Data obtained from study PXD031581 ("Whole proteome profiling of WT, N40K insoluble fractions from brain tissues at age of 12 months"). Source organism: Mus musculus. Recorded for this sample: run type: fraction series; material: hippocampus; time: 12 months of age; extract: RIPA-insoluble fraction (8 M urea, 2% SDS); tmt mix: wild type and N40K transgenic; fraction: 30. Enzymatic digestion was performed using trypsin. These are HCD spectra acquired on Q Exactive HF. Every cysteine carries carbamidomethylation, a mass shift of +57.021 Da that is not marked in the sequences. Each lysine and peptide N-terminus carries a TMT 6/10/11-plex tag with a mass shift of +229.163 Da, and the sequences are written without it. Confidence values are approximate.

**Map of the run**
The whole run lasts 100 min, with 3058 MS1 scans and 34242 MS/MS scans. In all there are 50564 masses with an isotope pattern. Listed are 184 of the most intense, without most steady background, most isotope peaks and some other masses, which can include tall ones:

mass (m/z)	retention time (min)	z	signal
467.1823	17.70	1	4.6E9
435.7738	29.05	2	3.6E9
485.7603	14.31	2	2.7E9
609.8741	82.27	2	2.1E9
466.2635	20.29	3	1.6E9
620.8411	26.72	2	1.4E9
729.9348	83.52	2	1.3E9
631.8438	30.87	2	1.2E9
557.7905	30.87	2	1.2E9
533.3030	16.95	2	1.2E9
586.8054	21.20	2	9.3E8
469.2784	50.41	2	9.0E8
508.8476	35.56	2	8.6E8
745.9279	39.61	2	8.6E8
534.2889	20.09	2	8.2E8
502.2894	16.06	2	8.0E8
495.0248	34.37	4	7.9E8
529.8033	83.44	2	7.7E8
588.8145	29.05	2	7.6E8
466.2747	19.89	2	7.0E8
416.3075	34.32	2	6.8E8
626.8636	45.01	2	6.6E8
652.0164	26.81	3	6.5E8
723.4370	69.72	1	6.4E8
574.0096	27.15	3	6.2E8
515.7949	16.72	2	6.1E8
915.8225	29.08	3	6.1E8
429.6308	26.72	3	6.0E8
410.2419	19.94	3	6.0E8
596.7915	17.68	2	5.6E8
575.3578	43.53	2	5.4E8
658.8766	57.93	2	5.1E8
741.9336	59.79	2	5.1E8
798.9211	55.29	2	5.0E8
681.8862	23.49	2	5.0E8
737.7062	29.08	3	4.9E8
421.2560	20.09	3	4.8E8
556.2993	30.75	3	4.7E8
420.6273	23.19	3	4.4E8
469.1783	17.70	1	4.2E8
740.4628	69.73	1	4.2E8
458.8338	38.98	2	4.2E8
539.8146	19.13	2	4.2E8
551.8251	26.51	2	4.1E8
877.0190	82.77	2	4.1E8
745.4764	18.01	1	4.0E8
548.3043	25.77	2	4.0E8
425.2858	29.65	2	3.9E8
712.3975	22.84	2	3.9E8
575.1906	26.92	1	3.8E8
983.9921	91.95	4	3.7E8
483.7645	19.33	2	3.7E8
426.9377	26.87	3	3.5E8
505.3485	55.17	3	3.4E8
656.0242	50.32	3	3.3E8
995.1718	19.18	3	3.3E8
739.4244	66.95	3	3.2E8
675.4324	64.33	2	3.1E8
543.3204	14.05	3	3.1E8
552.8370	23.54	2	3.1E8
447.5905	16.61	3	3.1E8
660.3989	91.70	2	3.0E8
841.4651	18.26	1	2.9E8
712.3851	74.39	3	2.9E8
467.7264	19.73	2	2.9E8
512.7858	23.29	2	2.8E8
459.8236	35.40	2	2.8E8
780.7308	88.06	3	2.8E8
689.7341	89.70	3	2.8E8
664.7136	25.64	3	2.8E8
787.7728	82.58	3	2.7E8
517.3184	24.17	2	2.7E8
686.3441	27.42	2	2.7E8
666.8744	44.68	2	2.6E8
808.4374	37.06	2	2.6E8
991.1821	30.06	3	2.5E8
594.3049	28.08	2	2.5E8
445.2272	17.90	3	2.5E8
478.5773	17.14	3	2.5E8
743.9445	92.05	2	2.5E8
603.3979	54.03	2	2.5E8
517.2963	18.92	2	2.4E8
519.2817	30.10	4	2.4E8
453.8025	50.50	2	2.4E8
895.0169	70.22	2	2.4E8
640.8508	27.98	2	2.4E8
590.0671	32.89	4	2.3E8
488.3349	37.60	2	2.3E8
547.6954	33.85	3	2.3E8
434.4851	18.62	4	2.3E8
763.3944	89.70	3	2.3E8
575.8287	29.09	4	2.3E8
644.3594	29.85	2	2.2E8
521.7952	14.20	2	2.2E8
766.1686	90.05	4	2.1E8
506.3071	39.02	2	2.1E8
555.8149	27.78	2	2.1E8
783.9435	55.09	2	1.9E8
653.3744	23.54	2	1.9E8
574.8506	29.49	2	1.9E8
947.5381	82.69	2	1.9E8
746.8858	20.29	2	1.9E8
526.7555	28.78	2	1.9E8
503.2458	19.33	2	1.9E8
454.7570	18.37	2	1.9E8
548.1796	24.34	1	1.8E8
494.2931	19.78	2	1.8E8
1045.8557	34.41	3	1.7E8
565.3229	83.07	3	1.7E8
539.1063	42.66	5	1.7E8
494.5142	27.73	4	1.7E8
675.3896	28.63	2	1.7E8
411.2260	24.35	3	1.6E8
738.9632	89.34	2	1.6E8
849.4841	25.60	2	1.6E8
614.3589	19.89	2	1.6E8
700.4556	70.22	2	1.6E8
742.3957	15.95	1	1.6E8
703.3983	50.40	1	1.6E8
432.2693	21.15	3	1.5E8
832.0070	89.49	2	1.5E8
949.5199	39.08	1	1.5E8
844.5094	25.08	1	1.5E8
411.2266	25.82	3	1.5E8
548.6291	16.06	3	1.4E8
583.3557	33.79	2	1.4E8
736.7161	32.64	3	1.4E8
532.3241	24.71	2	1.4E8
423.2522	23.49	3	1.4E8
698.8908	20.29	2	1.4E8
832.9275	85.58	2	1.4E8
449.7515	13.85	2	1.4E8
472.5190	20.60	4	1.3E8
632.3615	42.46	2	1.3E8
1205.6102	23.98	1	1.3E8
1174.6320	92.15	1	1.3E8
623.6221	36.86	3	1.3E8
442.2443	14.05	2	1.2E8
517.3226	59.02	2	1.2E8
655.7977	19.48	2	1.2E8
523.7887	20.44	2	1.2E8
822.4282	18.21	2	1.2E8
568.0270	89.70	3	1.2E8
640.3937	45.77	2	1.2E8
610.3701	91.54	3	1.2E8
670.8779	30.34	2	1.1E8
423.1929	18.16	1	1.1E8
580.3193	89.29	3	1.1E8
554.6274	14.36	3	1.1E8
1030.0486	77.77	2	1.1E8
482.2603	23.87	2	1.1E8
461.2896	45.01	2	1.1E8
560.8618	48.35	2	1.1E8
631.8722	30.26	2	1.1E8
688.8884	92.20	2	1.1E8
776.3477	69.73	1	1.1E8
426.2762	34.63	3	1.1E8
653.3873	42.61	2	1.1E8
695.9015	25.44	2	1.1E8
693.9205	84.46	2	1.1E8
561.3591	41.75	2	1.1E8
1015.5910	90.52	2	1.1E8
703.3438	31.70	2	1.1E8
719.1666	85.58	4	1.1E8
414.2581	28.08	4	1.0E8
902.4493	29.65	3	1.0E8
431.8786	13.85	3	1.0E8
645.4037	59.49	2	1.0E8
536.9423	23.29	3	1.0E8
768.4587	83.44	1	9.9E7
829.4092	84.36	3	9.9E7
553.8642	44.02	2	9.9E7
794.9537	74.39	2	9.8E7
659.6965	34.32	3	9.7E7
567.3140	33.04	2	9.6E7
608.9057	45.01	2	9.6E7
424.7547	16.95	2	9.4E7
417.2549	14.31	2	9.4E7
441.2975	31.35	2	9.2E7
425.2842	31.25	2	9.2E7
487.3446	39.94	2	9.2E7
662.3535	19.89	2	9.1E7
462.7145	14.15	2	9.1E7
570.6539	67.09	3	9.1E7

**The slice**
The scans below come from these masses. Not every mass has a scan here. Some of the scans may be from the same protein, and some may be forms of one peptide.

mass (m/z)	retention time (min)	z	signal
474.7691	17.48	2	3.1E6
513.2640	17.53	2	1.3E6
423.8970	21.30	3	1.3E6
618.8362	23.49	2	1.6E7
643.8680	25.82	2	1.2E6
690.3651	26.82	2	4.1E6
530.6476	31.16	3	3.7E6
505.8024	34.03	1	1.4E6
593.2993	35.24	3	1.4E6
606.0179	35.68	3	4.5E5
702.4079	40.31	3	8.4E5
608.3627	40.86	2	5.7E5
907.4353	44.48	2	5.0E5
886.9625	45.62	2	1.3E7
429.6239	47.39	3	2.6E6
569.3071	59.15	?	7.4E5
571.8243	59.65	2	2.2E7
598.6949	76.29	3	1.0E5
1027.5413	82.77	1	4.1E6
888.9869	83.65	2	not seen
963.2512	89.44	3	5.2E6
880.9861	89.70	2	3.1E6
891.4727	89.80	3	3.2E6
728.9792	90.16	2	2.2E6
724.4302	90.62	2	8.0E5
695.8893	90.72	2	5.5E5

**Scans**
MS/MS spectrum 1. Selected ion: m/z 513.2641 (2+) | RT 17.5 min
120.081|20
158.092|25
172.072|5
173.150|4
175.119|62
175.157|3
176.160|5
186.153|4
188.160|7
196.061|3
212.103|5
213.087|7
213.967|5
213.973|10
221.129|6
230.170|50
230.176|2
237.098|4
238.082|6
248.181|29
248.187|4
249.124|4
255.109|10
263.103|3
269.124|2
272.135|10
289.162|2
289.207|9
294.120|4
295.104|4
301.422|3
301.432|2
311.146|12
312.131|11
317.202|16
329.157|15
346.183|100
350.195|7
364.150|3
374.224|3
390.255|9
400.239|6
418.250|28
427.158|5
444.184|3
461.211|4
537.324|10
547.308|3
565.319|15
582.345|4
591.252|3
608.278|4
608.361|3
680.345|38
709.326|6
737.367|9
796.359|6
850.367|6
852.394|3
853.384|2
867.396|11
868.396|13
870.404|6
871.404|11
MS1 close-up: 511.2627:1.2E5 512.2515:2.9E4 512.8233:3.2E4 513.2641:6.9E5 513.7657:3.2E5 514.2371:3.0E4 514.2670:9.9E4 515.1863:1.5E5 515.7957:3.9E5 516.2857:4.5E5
Identified fragments: 175.119 = y1 +R, 289.162 = y2 +N, 346.183 = y3 +G, 461.211 = y4 +N[Deamidated], 608.278 = y5 +F, 709.326 = y6 +T, 317.202 = b1 +S, 418.250 = b2 +T, 565.319 = b3 +F, 680.345 = b4 +N[Deamidated], 737.367 = b5 +G, 158.092 = y1-NH3, 272.135 = y2-NH3, 329.157 = y3-NH3, 444.184 = y4-NH3, 591.252 = y5-NH3, 400.239 = b2-H2O, 547.308 = b3-H2O, 289.207 = a1, 390.255 = a2, 537.324 = a3, 172.072 = GN internal, 221.129 = TF-CO internal, 249.124 = TF internal, 263.103 = FN[Deamidated] internal, 364.150 = TFN[Deamidated] internal, 120.081 = imm(F), 230.170 = cleaved tag
Leading candidate: STFN[Deamidated]GNR (almost certain)

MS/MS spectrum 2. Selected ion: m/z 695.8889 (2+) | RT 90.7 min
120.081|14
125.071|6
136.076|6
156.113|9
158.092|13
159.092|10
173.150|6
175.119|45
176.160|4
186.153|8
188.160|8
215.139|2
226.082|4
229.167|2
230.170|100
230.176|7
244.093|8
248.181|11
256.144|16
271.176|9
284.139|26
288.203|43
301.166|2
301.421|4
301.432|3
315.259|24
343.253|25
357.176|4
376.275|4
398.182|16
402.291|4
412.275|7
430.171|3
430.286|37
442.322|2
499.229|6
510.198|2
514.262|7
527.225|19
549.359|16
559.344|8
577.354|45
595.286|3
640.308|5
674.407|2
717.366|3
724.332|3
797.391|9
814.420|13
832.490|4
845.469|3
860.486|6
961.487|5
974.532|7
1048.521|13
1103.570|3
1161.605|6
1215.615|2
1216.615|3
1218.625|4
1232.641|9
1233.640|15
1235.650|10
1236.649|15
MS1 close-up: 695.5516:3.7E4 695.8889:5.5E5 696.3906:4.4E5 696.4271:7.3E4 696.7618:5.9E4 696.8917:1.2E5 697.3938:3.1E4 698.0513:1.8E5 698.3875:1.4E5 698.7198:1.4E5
Identified fragments: 175.119 = y1 +R, 288.203 = y2 +I, 717.366 = y5 +WNE, 814.420 = y6 +P, 961.487 = y7 +F, 1048.521 = y8 +S, 343.253 = b1 +I, 430.286 = b2 +S, 577.354 = b3 +F, 674.407 = b4 +P, 860.486 = b5 +W, 974.532 = b6 +N, 1103.570 = b7 +E, 158.092 = y1-NH3, 271.176 = y2-NH3, 514.262 = y4-NH3, 797.391 = y6-NH3, 412.275 = b2-H2O, 559.344 = b3-H2O, 315.259 = a1, 402.291 = a2, 549.359 = a3, 832.490 = a5, 226.082 = NE-H2O internal, 244.093 = NE internal, 256.144 = PW-CO internal, 284.139 = PW internal, 357.176 = NEI internal, 398.182 = PWN internal, 430.171 = WNE internal, 527.225 = PWNE internal, 640.308 = PWNEI internal, 120.081 = imm(F), 159.092 = imm(W), 230.170 = cleaved tag
Leading candidate: ISFPWNEIR (almost certain)

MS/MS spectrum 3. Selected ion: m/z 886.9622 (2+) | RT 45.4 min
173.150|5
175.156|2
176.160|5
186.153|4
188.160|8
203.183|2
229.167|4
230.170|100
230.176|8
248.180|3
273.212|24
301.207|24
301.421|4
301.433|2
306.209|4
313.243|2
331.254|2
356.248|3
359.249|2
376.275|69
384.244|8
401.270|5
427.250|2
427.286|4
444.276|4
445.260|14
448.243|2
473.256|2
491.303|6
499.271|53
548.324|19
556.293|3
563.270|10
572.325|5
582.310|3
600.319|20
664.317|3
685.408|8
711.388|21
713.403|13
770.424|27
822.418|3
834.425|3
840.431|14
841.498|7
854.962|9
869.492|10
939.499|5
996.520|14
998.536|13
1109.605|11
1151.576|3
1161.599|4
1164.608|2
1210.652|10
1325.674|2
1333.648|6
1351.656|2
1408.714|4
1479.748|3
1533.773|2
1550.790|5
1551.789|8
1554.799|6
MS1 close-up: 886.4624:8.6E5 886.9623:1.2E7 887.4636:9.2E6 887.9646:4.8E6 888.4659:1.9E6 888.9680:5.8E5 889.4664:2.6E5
Identified fragments: 376.275 = y1 +K, 491.303 = y2 +D, 548.324 = y3 +G, 711.388 = y4 +Y, 840.431 = y5 +E, 939.499 = y6 +V, 996.520 = y7 +G, 1109.605 = y8 +L, 1210.652 = y9 +T, 1325.674 = y10 +D, 301.207 = b1 +A, 448.243 = b2 +M[Oxidation], 563.270 = b3 +D, 664.317 = b4 +T, 834.425 = b6 +LG, 359.249 = y1-NH3, 822.418 = y5-H2O, 1408.714 = y11-CH4SO, 384.244 = b2-CH4SO, 499.271 = b3-CH4SO, 600.319 = b4-CH4SO, 713.403 = b5-CH4SO, 770.424 = b6-CH4SO, 869.492 = b7-CH4SO, 998.536 = b8-CH4SO, 1161.599 = b9-CH4SO, 1333.648 = b11-CH4SO, 273.212 = a1, 854.962 = precursor-CH4SO²⁺, 230.170 = cleaved tag
Leading candidate: AM[Oxidation]DTLGVEYGDK (almost certain)

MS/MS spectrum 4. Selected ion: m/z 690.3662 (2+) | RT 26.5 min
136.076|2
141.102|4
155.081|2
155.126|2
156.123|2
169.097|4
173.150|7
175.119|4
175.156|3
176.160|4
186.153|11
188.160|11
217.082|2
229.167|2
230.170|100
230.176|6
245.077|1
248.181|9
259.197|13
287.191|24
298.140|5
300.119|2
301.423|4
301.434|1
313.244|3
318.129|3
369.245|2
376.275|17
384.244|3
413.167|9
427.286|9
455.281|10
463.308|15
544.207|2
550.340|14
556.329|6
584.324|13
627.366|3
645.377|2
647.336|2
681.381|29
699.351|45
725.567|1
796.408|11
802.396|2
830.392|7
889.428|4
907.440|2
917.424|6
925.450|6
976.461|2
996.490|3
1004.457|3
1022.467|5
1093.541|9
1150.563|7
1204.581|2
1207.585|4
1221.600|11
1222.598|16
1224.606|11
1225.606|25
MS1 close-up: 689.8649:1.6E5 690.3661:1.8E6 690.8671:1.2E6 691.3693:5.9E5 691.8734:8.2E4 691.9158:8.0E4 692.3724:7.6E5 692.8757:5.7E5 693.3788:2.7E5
Identified fragments: 376.275 = y1 +K, 463.308 = y2 +S, 550.340 = y3 +S, 681.381 = y4 +M, 796.408 = y5 +D, 925.450 = y6 +E, 996.490 = y7 +A, 1093.541 = y8 +P, 287.191 = b1 +G, 384.244 = b2 +P, 455.281 = b3 +A, 584.324 = b4 +E, 699.351 = b5 +D, 830.392 = b6 +M, 917.424 = b7 +S, 1004.457 = b8 +S, 907.440 = y6-H2O, 259.197 = a1, 427.286 = a3, 556.329 = a4, 802.396 = a6, 889.428 = a7, 976.461 = a8, 141.102 = PA-CO internal, 169.097 = PA internal, 217.082 = ED-CO internal, 245.077 = ED internal, 298.140 = PAE internal, 413.167 = PAED internal, 544.207 = PAEDM internal, 230.170 = cleaved tag
Leading candidate: GPAEDMSSK (almost certain)

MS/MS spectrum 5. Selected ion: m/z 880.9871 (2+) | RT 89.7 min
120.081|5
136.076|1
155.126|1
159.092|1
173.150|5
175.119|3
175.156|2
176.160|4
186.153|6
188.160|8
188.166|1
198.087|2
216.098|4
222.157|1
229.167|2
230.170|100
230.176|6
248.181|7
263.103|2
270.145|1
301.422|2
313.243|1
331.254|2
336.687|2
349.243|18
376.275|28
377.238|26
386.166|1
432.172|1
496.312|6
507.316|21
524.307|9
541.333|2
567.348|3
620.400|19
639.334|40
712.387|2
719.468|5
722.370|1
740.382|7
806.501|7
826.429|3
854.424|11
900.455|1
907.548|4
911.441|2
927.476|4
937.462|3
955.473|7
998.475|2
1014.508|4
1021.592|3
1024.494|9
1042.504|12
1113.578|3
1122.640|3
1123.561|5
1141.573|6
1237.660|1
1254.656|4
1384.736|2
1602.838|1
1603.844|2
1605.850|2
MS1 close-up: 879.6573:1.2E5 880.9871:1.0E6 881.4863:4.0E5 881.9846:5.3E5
Identified fragments: 376.275 = y1 +K, 507.316 = y2 +M, 620.400 = y3 +L, 719.468 = y4 +V, 806.501 = y5 +S, 907.548 = y6 +T, 1021.592 = y7 +N, 1122.640 = y8 +T, 1237.660 = y9 +D, 1384.736 = y10 +F, 377.238 = b1 +F, 524.307 = b2 +F, 639.334 = b3 +D, 740.382 = b4 +T, 854.424 = b5 +N, 955.473 = b6 +T, 1042.504 = b7 +S, 1141.573 = b8 +V, 1254.656 = b9 +L, 722.370 = b4-H2O, 937.462 = b6-H2O, 1024.494 = b7-H2O, 1123.561 = b8-H2O, 349.243 = a1, 496.312 = a2, 712.387 = a4, 826.429 = a5, 927.476 = a6, 1014.508 = a7, 1113.578 = a8, 198.087 = TN-H2O internal, 216.098 = TN internal, 263.103 = FD internal, 432.172 = DTNT internal, 120.081 = imm(F), 230.170 = cleaved tag
Leading candidate: FFDTNTSVLMK (almost certain)

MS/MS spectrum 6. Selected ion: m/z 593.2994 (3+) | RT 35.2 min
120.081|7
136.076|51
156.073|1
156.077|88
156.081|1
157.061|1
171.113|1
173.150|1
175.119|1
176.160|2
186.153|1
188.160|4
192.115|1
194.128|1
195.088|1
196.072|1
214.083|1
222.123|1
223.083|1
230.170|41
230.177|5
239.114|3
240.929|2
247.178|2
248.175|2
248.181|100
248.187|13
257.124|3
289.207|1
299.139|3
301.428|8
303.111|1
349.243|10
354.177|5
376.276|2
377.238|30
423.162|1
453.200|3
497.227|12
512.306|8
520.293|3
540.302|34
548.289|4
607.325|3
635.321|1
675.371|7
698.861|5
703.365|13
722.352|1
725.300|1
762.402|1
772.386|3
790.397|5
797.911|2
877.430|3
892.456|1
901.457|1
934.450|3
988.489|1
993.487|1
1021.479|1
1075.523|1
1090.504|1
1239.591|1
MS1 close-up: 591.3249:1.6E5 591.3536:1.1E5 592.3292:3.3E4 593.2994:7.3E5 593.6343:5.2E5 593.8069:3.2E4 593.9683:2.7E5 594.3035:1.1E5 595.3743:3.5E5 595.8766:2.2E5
Identified fragments: -
Leading candidate: no peptide assigned

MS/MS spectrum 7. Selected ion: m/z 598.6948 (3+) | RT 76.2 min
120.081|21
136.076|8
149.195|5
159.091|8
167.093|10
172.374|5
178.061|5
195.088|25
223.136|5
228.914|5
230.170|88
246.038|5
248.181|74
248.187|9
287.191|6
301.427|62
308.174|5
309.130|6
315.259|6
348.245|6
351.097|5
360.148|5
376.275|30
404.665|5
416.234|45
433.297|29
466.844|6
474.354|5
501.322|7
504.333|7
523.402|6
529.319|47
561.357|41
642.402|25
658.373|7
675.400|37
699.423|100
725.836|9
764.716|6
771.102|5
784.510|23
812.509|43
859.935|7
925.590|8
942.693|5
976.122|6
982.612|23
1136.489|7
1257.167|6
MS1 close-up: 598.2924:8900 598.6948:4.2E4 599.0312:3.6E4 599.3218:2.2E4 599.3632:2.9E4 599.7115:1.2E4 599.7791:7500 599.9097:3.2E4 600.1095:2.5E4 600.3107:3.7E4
Identified fragments: 376.275 = y1 +K, 433.297 = y2 +G, 504.333 = y3 +A, 561.357 = y4 +G, 675.400 = y5 +N, 287.191 = b1 +G, 416.234 = b2 +E, 529.319 = b3 +I, 642.402 = b4 +L, 699.423 = b5 +G, 812.509 = b6 +L, 925.590 = b7 +L, 982.612 = b8 +G, 658.373 = y5-NH3, 501.322 = a3, 784.510 = a6, 167.093 = GH-CO internal, 195.088 = GH internal, 308.174 = LGH internal, 309.130 = GHN internal, 230.170 = cleaved tag
Leading candidate: GEILGLLGHNGAGK (almost certain)

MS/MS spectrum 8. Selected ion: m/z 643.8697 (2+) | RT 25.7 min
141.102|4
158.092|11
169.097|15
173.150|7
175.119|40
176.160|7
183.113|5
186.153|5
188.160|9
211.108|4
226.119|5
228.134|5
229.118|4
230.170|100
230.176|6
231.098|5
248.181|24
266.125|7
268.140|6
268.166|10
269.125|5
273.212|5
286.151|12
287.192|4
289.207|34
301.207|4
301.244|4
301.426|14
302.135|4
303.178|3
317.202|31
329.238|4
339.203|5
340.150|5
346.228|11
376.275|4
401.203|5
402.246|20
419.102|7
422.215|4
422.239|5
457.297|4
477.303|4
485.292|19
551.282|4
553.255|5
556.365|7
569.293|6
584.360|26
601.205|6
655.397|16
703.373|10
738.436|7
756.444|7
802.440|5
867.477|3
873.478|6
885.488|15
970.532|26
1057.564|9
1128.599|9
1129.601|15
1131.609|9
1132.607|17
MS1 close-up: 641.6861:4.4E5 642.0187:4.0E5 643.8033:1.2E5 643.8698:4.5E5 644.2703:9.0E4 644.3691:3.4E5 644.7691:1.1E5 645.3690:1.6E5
Identified fragments: 175.119 = y1 +R, 303.178 = y2 +Q, 402.246 = y3 +V, 703.373 = y6 +ATE, 802.440 = y7 +V, 873.478 = y8 +A, 970.532 = y9 +P, 317.202 = b1 +S, 485.292 = b3 +PA, 584.360 = b4 +V, 655.397 = b5 +A, 756.444 = b6 +T, 885.488 = b7 +E, 158.092 = y1-NH3, 286.151 = y2-NH3, 738.436 = b6-H2O, 867.477 = b7-H2O, 289.207 = a1, 457.297 = a3, 556.365 = a4, 141.102 = PA-CO internal, 169.097 = PA internal, 211.108 = EV-H2O internal, 228.134 = VQ internal, 229.118 = EV internal, 231.098 = TE internal, 268.166 = PAV internal, 302.135 = ATE internal, 339.203 = PAVA internal, 401.203 = VATE internal, 569.293 = PAVATE internal, 230.170 = cleaved tag
Leading candidate: SPAVATEVQR (almost certain)

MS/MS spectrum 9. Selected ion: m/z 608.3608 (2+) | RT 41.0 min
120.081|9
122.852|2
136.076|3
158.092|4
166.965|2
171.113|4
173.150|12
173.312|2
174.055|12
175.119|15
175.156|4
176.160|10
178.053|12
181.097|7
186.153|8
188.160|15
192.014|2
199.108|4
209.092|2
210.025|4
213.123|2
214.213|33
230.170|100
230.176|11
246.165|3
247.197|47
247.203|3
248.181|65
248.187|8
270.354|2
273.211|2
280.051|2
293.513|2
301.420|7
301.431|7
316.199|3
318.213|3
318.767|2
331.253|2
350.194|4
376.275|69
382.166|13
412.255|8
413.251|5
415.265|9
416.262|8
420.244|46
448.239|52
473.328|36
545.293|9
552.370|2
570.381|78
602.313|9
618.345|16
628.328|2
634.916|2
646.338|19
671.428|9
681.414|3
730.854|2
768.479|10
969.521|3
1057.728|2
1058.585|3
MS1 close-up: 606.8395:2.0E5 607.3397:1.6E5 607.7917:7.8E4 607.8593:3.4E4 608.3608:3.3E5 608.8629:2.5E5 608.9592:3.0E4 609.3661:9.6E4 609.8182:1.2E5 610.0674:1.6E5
Identified fragments: 376.275 = y1 +K, 473.328 = y2 +P, 570.381 = y3 +P, 671.428 = y4 +T, 768.479 = y5 +P, 448.239 = b2 +M[Oxidation]A, 545.293 = b3 +P, 646.338 = b4 +T, 552.370 = y3-H2O, 628.328 = b4-H2O, 420.244 = a2, 618.345 = a4, 230.170 = cleaved tag
Leading candidate: M[Oxidation]APTPPK (almost certain)

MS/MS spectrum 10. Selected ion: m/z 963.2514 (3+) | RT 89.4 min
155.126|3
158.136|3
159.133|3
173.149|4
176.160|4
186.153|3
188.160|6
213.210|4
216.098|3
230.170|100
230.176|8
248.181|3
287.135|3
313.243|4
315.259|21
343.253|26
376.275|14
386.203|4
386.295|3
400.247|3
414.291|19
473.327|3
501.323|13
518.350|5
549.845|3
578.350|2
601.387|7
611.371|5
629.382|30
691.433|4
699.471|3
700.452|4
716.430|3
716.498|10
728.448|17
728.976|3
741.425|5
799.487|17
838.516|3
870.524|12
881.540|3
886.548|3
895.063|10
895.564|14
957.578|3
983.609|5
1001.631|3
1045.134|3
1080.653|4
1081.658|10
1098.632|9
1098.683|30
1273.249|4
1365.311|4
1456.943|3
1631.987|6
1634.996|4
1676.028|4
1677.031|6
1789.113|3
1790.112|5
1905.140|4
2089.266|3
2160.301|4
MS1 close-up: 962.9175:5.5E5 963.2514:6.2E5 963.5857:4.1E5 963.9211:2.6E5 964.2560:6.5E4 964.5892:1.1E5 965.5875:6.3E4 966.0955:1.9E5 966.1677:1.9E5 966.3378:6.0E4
Identified fragments: 376.275 = y1 +K, 716.498 = y4 +AIR, 1001.631 = y7 +GVE, 1098.683 = y8 +P, 549.845 = y8²⁺, 1676.028 = y11 +GYK, 838.516 = y11²⁺, 1789.113 = y12 +L, 895.063 = y12²⁺, 343.253 = b1 +I, 414.291 = b2 +A, 501.323 = b3 +S, 629.382 = b4 +Q, 728.448 = b5 +V, 799.487 = b6 +A, 870.524 = b7 +A, 983.609 = b8 +L, 1098.632 = b9 +D, 699.471 = y4-NH3, 1081.658 = y8-NH3, 886.548 = y12-NH3²⁺, 611.371 = b4-H2O, 315.259 = a1, 386.295 = a2, 473.327 = a3, 601.387 = a4, 700.452 = a5, 216.098 = SQ internal, 287.135 = ASQ internal, 386.203 = ASQV internal, 578.350 = GYK internal, 691.433 = LGYK internal, 230.170 = cleaved tag, 895.564 = y12²⁺ iso1, 1677.031 = y11 iso1, 1790.112 = y12 iso1
Leading candidate: IASQVAALDLGYKPGVEAIRK with an M+1 precursor (almost certain)

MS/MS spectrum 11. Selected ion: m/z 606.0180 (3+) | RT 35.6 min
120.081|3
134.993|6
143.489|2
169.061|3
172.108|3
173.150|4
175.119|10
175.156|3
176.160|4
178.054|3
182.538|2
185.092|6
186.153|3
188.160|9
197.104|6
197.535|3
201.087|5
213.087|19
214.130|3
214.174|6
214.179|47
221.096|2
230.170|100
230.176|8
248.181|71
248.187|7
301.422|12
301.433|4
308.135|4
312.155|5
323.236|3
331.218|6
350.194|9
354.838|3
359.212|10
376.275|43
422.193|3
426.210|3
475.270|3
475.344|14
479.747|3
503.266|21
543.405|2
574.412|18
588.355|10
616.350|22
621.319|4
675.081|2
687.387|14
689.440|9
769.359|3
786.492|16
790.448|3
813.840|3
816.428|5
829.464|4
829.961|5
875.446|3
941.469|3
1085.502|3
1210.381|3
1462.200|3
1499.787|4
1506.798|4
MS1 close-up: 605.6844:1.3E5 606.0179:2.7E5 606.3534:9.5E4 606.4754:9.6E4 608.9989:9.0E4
Identified fragments: 376.275 = y1 +K, 475.344 = y2 +V, 574.412 = y3 +V, 689.440 = y4 +D, 786.492 = y5 +P, 359.212 = b1 +E, 503.266 = b3 +GS, 616.350 = b4 +L, 687.387 = b5 +A, 816.428 = b6 +E, 621.319 = b10²⁺, 331.218 = a1, 475.270 = a3, 588.355 = a4, 312.155 = PDV internal, 426.210 = GRPD internal, 230.170 = cleaved tag
Leading candidate: EGSLAEGRPDVVK with an M+1 precursor (almost certain)

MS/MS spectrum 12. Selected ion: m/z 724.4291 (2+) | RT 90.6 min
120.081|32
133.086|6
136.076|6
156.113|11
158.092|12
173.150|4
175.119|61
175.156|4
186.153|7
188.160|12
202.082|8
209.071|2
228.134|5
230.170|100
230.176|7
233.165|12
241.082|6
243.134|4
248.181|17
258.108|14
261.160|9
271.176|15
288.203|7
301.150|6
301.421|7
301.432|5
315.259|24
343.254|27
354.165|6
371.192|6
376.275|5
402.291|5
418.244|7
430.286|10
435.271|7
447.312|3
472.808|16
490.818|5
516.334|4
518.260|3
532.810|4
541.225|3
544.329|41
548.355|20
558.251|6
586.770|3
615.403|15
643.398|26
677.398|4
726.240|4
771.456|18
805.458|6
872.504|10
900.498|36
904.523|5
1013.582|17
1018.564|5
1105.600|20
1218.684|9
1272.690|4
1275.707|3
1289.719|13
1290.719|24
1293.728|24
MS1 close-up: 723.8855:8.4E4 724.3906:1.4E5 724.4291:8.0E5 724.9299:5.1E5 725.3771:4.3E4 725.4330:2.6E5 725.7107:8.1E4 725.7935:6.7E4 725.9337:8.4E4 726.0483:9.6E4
Identified fragments: 175.119 = y1 +R, 288.203 = y2 +L, 435.271 = y3 +F, 548.355 = y4 +L, 677.398 = y5 +E, 805.458 = y6 +Q, 904.523 = y7 +V, 1018.564 = y8 +N, 1105.600 = y9 +S, 343.254 = b1 +L, 430.286 = b2 +S, 544.329 = b3 +N, 643.398 = b4 +V, 771.456 = b5 +Q, 900.498 = b6 +E, 1013.582 = b7 +L, 158.092 = y1-NH3, 271.176 = y2-NH3, 418.244 = y3-NH3, 315.259 = a1, 402.291 = a2, 516.334 = a3, 615.403 = a4, 872.504 = a6, 202.082 = SN internal, 228.134 = VQ internal, 233.165 = LF-CO internal, 243.134 = EL internal, 258.108 = QE internal, 261.160 = LF internal, 301.150 = SNV internal, 371.192 = QEL internal, 518.260 = QELF internal, 120.081 = imm(F), 230.170 = cleaved tag
Leading candidate: LSNVQELFLR (almost certain)

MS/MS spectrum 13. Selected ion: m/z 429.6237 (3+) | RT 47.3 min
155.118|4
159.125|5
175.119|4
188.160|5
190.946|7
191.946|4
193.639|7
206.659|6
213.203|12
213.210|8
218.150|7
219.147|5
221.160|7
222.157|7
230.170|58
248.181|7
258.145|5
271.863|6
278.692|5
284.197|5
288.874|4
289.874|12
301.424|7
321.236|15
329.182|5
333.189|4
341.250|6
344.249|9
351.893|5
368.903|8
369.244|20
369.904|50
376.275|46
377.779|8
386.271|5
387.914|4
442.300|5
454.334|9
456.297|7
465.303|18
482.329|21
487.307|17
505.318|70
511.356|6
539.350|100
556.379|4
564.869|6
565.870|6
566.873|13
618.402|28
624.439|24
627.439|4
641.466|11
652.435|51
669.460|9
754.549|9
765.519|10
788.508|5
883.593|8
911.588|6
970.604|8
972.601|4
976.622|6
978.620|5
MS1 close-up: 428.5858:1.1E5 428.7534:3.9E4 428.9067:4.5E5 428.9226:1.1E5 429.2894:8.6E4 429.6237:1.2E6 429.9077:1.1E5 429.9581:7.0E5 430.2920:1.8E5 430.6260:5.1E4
Identified fragments: 376.275 = y1 +K, 505.318 = y2 +E, 618.402 = y3 +L, 788.508 = y5 +GL, 386.271 = b1 +R, 193.639 = b1²⁺, 556.379 = b3 +LG, 278.692 = b3²⁺, 669.460 = b4 +L, 911.588 = b6 +LE, 456.297 = b6²⁺, 487.307 = y2-H2O, 482.329 = b2-NH3, 539.350 = b3-NH3, 652.435 = b4-NH3, 765.519 = b5-NH3, 641.466 = a4, 883.593 = a6, 284.197 = LGL internal, 230.170 = cleaved tag
Leading candidate: RLGLLEK (almost certain)

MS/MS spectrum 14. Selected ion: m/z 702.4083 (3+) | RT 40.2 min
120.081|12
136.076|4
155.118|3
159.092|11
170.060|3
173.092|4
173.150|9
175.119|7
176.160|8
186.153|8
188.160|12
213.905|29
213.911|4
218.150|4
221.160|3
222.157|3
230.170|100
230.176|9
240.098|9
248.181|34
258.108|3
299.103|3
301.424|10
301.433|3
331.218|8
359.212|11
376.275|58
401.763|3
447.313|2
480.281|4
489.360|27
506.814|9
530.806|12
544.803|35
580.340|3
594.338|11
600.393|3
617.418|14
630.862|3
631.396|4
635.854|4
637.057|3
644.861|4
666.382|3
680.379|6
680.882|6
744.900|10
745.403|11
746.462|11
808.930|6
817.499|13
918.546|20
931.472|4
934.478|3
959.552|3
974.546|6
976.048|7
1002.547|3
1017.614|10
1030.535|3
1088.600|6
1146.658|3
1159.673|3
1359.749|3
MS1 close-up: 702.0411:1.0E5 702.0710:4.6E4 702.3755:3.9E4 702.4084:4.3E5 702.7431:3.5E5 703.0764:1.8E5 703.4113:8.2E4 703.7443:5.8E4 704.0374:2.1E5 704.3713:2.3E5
Identified fragments: 376.275 = y1 +K, 489.360 = y2 +L, 617.418 = y3 +Q, 746.462 = y4 +E, 817.499 = y5 +A, 918.546 = y6 +T, 1017.614 = y7 +V, 1146.658 = y8 +E, 359.212 = b1 +E, 959.552 = b4 +NKE, 480.281 = b4²⁺, 1088.600 = b5 +E, 544.803 = b5²⁺, 594.338 = b6²⁺ +V, 644.861 = b7²⁺ +T, 1359.749 = b8 +A, 680.379 = b8²⁺, 744.900 = b9²⁺ +E, 808.930 = b10²⁺ +Q, 600.393 = y3-NH3, 635.854 = b7-H2O²⁺, 331.218 = a1, 173.092 = TA internal, 240.098 = EQ-H2O internal, 258.108 = EQ internal, 230.170 = cleaved tag, 680.882 = b8²⁺ iso1, 745.403 = b9²⁺ iso1
Leading candidate: ENKEEVTAEQLK (almost certain)

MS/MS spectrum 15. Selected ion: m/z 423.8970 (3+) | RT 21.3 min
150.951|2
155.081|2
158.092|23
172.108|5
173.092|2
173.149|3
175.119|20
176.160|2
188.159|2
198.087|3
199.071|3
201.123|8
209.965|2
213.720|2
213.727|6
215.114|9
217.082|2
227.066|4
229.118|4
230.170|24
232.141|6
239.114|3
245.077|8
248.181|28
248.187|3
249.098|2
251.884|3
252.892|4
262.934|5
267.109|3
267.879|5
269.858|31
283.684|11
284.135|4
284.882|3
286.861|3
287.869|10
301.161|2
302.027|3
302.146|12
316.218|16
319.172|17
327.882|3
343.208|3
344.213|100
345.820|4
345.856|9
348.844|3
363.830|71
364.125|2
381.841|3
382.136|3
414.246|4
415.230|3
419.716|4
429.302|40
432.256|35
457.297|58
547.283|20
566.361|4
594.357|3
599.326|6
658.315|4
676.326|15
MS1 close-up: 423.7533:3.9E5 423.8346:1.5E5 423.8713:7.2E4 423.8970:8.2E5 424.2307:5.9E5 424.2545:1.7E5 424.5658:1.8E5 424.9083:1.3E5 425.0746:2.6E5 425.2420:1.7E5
Identified fragments: 175.119 = y1 +R, 232.141 = y2 +G, 319.172 = y3 +S, 432.256 = y4 +L, 547.283 = y5 +D, 676.326 = y6 +E, 344.213 = b1 +N, 457.297 = b2 +L, 594.357 = b3 +H, 419.716 = b5²⁺ +ED, 158.092 = y1-NH3, 215.114 = y2-NH3, 301.161 = y3-H2O, 302.146 = y3-NH3, 414.246 = y4-H2O, 415.230 = y4-NH3, 658.315 = y6-H2O, 316.218 = a1, 429.302 = a2, 566.361 = a3, 201.123 = LS internal, 217.082 = ED-CO internal, 227.066 = ED-H2O internal, 229.118 = DL internal, 239.114 = HE-CO internal, 245.077 = ED internal, 249.098 = HE-H2O internal, 267.109 = HE internal, 364.125 = HED-H2O internal, 382.136 = HED internal, 230.170 = cleaved tag
Leading candidate: NLHEDLSGR (almost certain)

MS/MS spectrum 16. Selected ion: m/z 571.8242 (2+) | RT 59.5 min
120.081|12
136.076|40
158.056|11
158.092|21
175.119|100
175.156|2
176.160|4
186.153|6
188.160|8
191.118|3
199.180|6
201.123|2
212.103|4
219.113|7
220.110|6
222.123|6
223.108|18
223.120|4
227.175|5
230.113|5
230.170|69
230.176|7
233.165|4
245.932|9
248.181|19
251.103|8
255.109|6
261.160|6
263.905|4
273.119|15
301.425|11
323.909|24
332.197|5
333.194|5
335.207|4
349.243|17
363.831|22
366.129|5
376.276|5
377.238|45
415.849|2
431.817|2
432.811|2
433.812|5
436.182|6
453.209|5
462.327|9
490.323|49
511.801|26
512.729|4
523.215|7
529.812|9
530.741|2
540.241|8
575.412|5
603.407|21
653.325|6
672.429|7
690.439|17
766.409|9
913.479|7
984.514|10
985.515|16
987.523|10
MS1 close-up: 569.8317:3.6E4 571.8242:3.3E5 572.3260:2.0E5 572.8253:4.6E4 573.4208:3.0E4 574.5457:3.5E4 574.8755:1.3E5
Identified fragments: 175.119 = y1 +R, 453.209 = y3 +YD, 540.241 = y4 +S, 653.325 = y5 +I, 766.409 = y6 +L, 377.238 = b1 +F, 490.323 = b2 +L, 603.407 = b3 +I, 690.439 = b4 +S, 158.092 = y1-NH3, 273.119 = y2-NH3, 436.182 = y3-NH3, 523.215 = y4-NH3, 672.429 = b4-H2O, 349.243 = a1, 462.327 = a2, 575.412 = a3, 199.180 = LI-CO internal, 201.123 = IS internal, 223.108 = SY-CO internal, 227.175 = LI internal, 251.103 = SY internal, 366.129 = SYD internal, 120.081 = imm(F), 136.076 = imm(Y), 230.170 = cleaved tag
Leading candidate: FLISYDR (almost certain)

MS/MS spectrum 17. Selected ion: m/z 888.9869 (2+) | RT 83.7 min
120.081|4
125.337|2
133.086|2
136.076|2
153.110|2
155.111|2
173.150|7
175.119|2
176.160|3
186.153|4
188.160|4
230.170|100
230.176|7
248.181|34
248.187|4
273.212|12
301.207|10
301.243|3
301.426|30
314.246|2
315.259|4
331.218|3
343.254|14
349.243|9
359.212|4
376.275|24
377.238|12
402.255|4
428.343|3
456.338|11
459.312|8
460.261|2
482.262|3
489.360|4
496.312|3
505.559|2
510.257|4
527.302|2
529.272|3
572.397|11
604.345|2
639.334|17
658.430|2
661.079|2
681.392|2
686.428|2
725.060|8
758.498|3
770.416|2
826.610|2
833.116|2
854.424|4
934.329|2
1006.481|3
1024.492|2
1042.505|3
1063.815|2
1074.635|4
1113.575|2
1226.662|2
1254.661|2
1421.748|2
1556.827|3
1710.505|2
Relative to scan 5, the neutral mass is about 16.00 Da heavier. The peaks in common include that scan's b1, b3, b5, b7, b9 and y1.
Identified fragments: 376.275 = y1 +K, 377.238 = b1 +F, 639.334 = b3 +FD, 854.424 = b5 +TN, 1042.505 = b7 +TS, 1254.661 = b9 +VL, 459.312 = y2-CH4SO, 572.397 = y3-CH4SO, 758.498 = y5-CH4SO, 1074.635 = y8-CH4SO, 1024.492 = b7-H2O, 349.243 = a1, 496.312 = a2, 1226.662 = a9, 120.081 = imm(F), 230.170 = cleaved tag
Leading candidate: FFDTNTSVLM[Oxidation]K (almost certain)

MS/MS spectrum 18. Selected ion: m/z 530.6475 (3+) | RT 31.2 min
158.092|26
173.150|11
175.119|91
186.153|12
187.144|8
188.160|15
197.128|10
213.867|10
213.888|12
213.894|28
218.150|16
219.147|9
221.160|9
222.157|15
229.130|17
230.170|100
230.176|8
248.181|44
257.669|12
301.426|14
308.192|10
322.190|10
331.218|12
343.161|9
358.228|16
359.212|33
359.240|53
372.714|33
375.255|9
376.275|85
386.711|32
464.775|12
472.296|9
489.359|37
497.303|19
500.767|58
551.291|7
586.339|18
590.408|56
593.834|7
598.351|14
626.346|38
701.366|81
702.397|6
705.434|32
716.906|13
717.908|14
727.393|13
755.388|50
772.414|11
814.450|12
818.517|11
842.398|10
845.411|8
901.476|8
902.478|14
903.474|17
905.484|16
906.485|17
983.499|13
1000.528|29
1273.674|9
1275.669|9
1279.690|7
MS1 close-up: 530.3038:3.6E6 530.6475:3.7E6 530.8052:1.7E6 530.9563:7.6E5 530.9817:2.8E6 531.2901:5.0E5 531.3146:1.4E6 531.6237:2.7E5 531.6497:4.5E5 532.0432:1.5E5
Identified fragments: 376.275 = y1 +K, 489.359 = y2 +L, 590.408 = y3 +T, 705.434 = y4 +D, 818.517 = y5 +I, 358.228 = b1 +Q, 257.669 = b2²⁺ +R, 322.190 = b3²⁺ +E, 772.414 = b4 +E, 386.711 = b4²⁺, 1000.528 = b6 +ID, 500.767 = b6²⁺, 551.291 = b7²⁺ +T, 497.303 = b2-NH3, 626.346 = b3-NH3, 755.388 = b4-NH3, 983.499 = b6-NH3, 230.170 = cleaved tag
Leading candidate: QREEIDTLK (almost certain)
Likely interfering peptide: ELNDLAR (2+, m/z 530.30): 175.119 = y1, 359.240 = y3, 472.296 = b2, 586.339 = b3, 701.366 = b4, 814.450 = b5

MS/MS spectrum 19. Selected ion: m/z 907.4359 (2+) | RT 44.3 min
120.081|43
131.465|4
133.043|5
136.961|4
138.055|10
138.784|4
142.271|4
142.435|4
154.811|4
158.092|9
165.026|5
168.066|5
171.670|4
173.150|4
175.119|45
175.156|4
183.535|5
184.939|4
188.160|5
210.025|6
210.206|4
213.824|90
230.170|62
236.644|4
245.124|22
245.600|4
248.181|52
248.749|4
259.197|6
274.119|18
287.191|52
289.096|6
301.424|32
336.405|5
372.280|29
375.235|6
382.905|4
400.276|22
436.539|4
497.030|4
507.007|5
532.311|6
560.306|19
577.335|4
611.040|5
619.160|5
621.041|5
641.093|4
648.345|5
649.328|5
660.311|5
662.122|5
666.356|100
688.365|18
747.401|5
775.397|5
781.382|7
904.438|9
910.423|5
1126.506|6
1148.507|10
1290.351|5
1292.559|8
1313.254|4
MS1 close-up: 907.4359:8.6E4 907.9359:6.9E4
Identified fragments: 175.119 = y1 +R, 375.235 = y3 +LS, 666.356 = y6 +GSF, 781.382 = y7 +N[Deamidated], 910.423 = y8 +E, 1126.506 = y10 +SE, 287.191 = b1 +G, 400.276 = b2 +I, 560.306 = b3 +C, 688.365 = b4 +Q, 775.397 = b5 +S, 904.438 = b6 +E, 1148.507 = b8 +EN[Deamidated], 1292.559 = b10 +GS, 158.092 = y1-NH3, 245.124 = y2-NH3, 648.345 = y6-H2O, 649.328 = y6-NH3, 259.197 = a1, 372.280 = a2, 532.311 = a3, 747.401 = a5, 289.096 = CQ internal, 120.081 = imm(F), 133.043 = imm(C(cam)), 230.170 = cleaved tag
Leading candidate: GICQSEEN[Deamidated]GSFLSR (almost certain)

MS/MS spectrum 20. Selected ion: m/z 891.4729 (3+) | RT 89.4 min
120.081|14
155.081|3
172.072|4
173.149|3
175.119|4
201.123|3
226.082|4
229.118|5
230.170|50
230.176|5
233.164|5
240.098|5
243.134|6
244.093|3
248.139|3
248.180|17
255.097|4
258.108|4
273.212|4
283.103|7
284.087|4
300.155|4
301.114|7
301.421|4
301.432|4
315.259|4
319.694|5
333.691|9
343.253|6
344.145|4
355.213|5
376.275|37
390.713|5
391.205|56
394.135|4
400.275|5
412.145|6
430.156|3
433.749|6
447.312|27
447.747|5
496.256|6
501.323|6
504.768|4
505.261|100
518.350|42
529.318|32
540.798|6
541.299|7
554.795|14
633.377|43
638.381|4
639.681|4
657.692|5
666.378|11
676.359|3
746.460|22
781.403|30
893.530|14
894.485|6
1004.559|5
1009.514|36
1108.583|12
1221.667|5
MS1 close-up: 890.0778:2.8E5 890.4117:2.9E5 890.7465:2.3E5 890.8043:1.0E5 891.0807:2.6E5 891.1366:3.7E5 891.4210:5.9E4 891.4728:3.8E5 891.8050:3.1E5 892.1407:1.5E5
Identified fragments: 376.275 = y1 +K, 343.253 = b1 +L, 400.275 = b2 +G, 529.318 = b3 +E, 666.378 = b4 +H, 333.691 = b4²⁺, 781.403 = b5 +N[Deamidated], 391.205 = b5²⁺, 894.485 = b6 +I, 447.747 = b6²⁺, 1009.514 = b7 +D, 505.261 = b7²⁺, 1108.583 = b8 +V, 554.795 = b8²⁺, 1221.667 = b9 +L, 496.256 = b7-H2O²⁺, 315.259 = a1, 501.323 = a3, 638.381 = a4, 201.123 = N[Deamidated]I-CO internal, 226.082 = EGG-H2O internal, 229.118 = N[Deamidated]I internal, 240.098 = EQ-H2O internal, 243.134 = LE internal, 244.093 = EGG internal, 258.108 = EQ internal, 300.155 = LEG internal, 344.145 = N[Deamidated]ID internal, 120.081 = imm(F), 230.170 = cleaved tag
Leading candidate: LGEHN[Deamidated]IDVLEGGEQFIDAEK (highly likely)

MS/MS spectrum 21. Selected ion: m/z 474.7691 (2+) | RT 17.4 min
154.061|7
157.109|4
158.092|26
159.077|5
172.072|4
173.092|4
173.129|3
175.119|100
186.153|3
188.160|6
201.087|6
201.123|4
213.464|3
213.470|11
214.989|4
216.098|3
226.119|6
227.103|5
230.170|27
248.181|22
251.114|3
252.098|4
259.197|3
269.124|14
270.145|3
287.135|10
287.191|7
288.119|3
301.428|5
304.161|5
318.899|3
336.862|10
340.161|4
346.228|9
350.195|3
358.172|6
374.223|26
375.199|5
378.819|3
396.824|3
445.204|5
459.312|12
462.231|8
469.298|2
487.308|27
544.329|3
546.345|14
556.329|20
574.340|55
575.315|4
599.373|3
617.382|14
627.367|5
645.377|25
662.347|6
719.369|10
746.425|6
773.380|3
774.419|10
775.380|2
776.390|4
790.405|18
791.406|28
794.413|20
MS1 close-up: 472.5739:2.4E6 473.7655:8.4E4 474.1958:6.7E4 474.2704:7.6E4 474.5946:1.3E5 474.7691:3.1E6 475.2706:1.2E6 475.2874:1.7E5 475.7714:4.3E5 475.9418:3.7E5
Identified fragments: 175.119 = y1 +R, 304.161 = y2 +E, 375.199 = y3 +A, 462.231 = y4 +S, 575.315 = y5 +L, 662.347 = y6 +S, 287.191 = b1 +G, 374.223 = b2 +S, 487.308 = b3 +L, 574.340 = b4 +S, 645.377 = b5 +A, 774.419 = b6 +E, 157.109 = y1-H2O, 158.092 = y1-NH3, 287.135 = y2-NH3, 358.172 = y3-NH3, 445.204 = y4-NH3, 469.298 = b3-H2O, 556.329 = b4-H2O, 627.367 = b5-H2O, 259.197 = a1, 346.228 = a2, 459.312 = a3, 546.345 = a4, 617.382 = a5, 746.425 = a6, 159.077 = SA internal, 173.092 = AE-CO internal, 173.129 = SL-CO internal, 201.087 = AE internal, 201.123 = SL internal, 288.119 = SAE internal, 230.170 = cleaved tag
Leading candidate: GSLSAER (almost certain)

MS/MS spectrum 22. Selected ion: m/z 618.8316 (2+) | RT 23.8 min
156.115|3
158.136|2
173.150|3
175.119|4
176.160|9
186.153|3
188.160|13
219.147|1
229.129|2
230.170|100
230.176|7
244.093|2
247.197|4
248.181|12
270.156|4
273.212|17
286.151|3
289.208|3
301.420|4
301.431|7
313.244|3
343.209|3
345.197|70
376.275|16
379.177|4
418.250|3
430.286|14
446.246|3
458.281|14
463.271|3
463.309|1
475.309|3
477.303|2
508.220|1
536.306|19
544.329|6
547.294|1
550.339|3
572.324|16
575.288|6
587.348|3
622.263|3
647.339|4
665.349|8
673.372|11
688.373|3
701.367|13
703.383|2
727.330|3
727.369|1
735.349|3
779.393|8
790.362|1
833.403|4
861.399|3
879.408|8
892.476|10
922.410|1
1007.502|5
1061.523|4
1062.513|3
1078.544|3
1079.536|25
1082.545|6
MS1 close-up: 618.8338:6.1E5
Identified fragments: 175.119 = y1 +R, 665.349 = y5, 779.393 = y6 +N, 892.476 = y7 +I, 345.197 = b1 +D, 458.281 = b2 +I, 572.324 = b3 +N, 430.286 = a2, 544.329 = a3, 230.170 = cleaved tag
Leading candidate: DINLVPT[Phospho]R (highly likely)

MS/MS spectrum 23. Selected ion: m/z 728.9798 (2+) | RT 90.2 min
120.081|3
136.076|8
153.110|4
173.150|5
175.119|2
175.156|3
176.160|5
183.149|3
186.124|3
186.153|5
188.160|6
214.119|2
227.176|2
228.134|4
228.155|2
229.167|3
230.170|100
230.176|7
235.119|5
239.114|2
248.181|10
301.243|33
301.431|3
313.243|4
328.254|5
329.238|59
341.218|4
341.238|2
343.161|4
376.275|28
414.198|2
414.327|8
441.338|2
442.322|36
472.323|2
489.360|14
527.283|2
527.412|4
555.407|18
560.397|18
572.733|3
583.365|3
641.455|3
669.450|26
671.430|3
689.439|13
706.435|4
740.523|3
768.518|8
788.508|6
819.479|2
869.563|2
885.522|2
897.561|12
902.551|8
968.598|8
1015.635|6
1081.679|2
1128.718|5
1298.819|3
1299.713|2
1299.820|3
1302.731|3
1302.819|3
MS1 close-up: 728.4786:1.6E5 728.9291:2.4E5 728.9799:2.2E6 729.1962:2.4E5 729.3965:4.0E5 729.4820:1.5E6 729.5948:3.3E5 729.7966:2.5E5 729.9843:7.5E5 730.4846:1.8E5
Identified fragments: 376.275 = y1 +K, 489.360 = y2 +L, 560.397 = y3 +A, 689.439 = y4 +E, 788.508 = y5 +V, 902.551 = y6 +N, 1015.635 = y7 +L, 1128.718 = y8 +I, 329.238 = b1 +V, 442.322 = b2 +I, 555.407 = b3 +L, 669.450 = b4 +N, 768.518 = b5 +V, 897.561 = b6 +E, 968.598 = b7 +A, 1081.679 = b8 +L, 671.430 = y4-H2O, 885.522 = y6-NH3, 301.243 = a1, 414.327 = a2, 527.412 = a3, 641.455 = a4, 740.523 = a5, 869.563 = a6, 186.124 = NV-CO internal, 214.119 = NV internal, 227.176 = IL internal, 228.134 = LN internal, 341.218 = ILN internal, 343.161 = NVE internal, 414.198 = NVEA internal, 230.170 = cleaved tag
Leading candidate: VILNVEALK (almost certain)

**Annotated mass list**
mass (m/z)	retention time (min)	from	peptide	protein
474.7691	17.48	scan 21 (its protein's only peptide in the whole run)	GSLSAER	Cryl1 (rests on one peptide)
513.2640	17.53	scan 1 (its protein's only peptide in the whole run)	STFN[Deamidated]GNR	Ajap1 (rests on one peptide)
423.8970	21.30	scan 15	NLHEDLSGR	Ppp1r21
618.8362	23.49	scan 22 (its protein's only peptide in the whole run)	DINLVPT[Phospho]R	Plekha6 (rests on one peptide)
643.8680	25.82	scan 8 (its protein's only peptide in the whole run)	SPAVATEVQR	Eif4g3 (rests on one peptide)
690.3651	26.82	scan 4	GPAEDMSSK	Ckap5
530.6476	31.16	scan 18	QREEIDTLK	Ppp1r21
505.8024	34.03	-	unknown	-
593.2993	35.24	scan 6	unknown	-
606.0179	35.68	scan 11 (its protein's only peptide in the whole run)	EGSLAEGRPDVVK with an M+1 precursor	Bcar3 (rests on one peptide)
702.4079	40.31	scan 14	ENKEEVTAEQLK	Utp11
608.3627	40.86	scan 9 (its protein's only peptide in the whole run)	M[Oxidation]APTPPK	Abl1 (rests on one peptide)
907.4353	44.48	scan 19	GICQSEEN[Deamidated]GSFLSR	Dennd10
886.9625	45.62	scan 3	AM[Oxidation]DTLGVEYGDK	Gnao1
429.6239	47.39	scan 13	RLGLLEK	Utp11
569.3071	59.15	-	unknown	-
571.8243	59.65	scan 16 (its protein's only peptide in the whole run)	FLISYDR	Pip4k2c (rests on one peptide)
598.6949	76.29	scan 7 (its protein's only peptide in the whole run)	GEILGLLGHNGAGK	Abca8b (rests on one peptide)
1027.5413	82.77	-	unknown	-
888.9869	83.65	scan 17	FFDTNTSVLM[Oxidation]K	Ckap5
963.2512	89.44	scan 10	IASQVAALDLGYKPGVEAIRK with an M+1 precursor	Ndufs1
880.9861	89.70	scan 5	FFDTNTSVLMK	Ckap5
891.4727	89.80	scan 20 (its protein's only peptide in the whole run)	LGEHN[Deamidated]IDVLEGGEQFIDAEK	RIKEN cDNA 1810009J06 gene (Q9CPN7) (rests on one peptide)
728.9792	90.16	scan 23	VILNVEALK	Dennd10
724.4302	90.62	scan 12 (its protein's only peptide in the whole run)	LSNVQELFLR	Slitrk1 (rests on one peptide)
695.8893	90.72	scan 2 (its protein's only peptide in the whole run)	ISFPWNEIR	Nf2 (rests on one peptide)

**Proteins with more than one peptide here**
- Scans 4, 5 and 17: 2 peptides of Cytoskeleton-associated protein 5 (Ckap5, A2AGT5). These scans cover residues 1253-1263 and 1455-1463 of its 2032 residues.
- Scans 13 and 14: 2 peptides of Probable U3 small nucleolar RNA-associated protein 11 (Utp11, Q9CZJ1). These scans cover residues 27-33 and 84-95 of its 253 residues.
- Scans 15 and 18: 2 peptides of Protein phosphatase 1 regulatory subunit 21 (Ppp1r21, Q3TDD9). These scans cover residues 206-214 and 759-767 of its 780 residues.
- Scans 19 and 23: 2 peptides of DENN domain-containing protein 10 (Dennd10, Q9D8N2). These scans cover residues 133-146 and 325-333 of its 357 residues.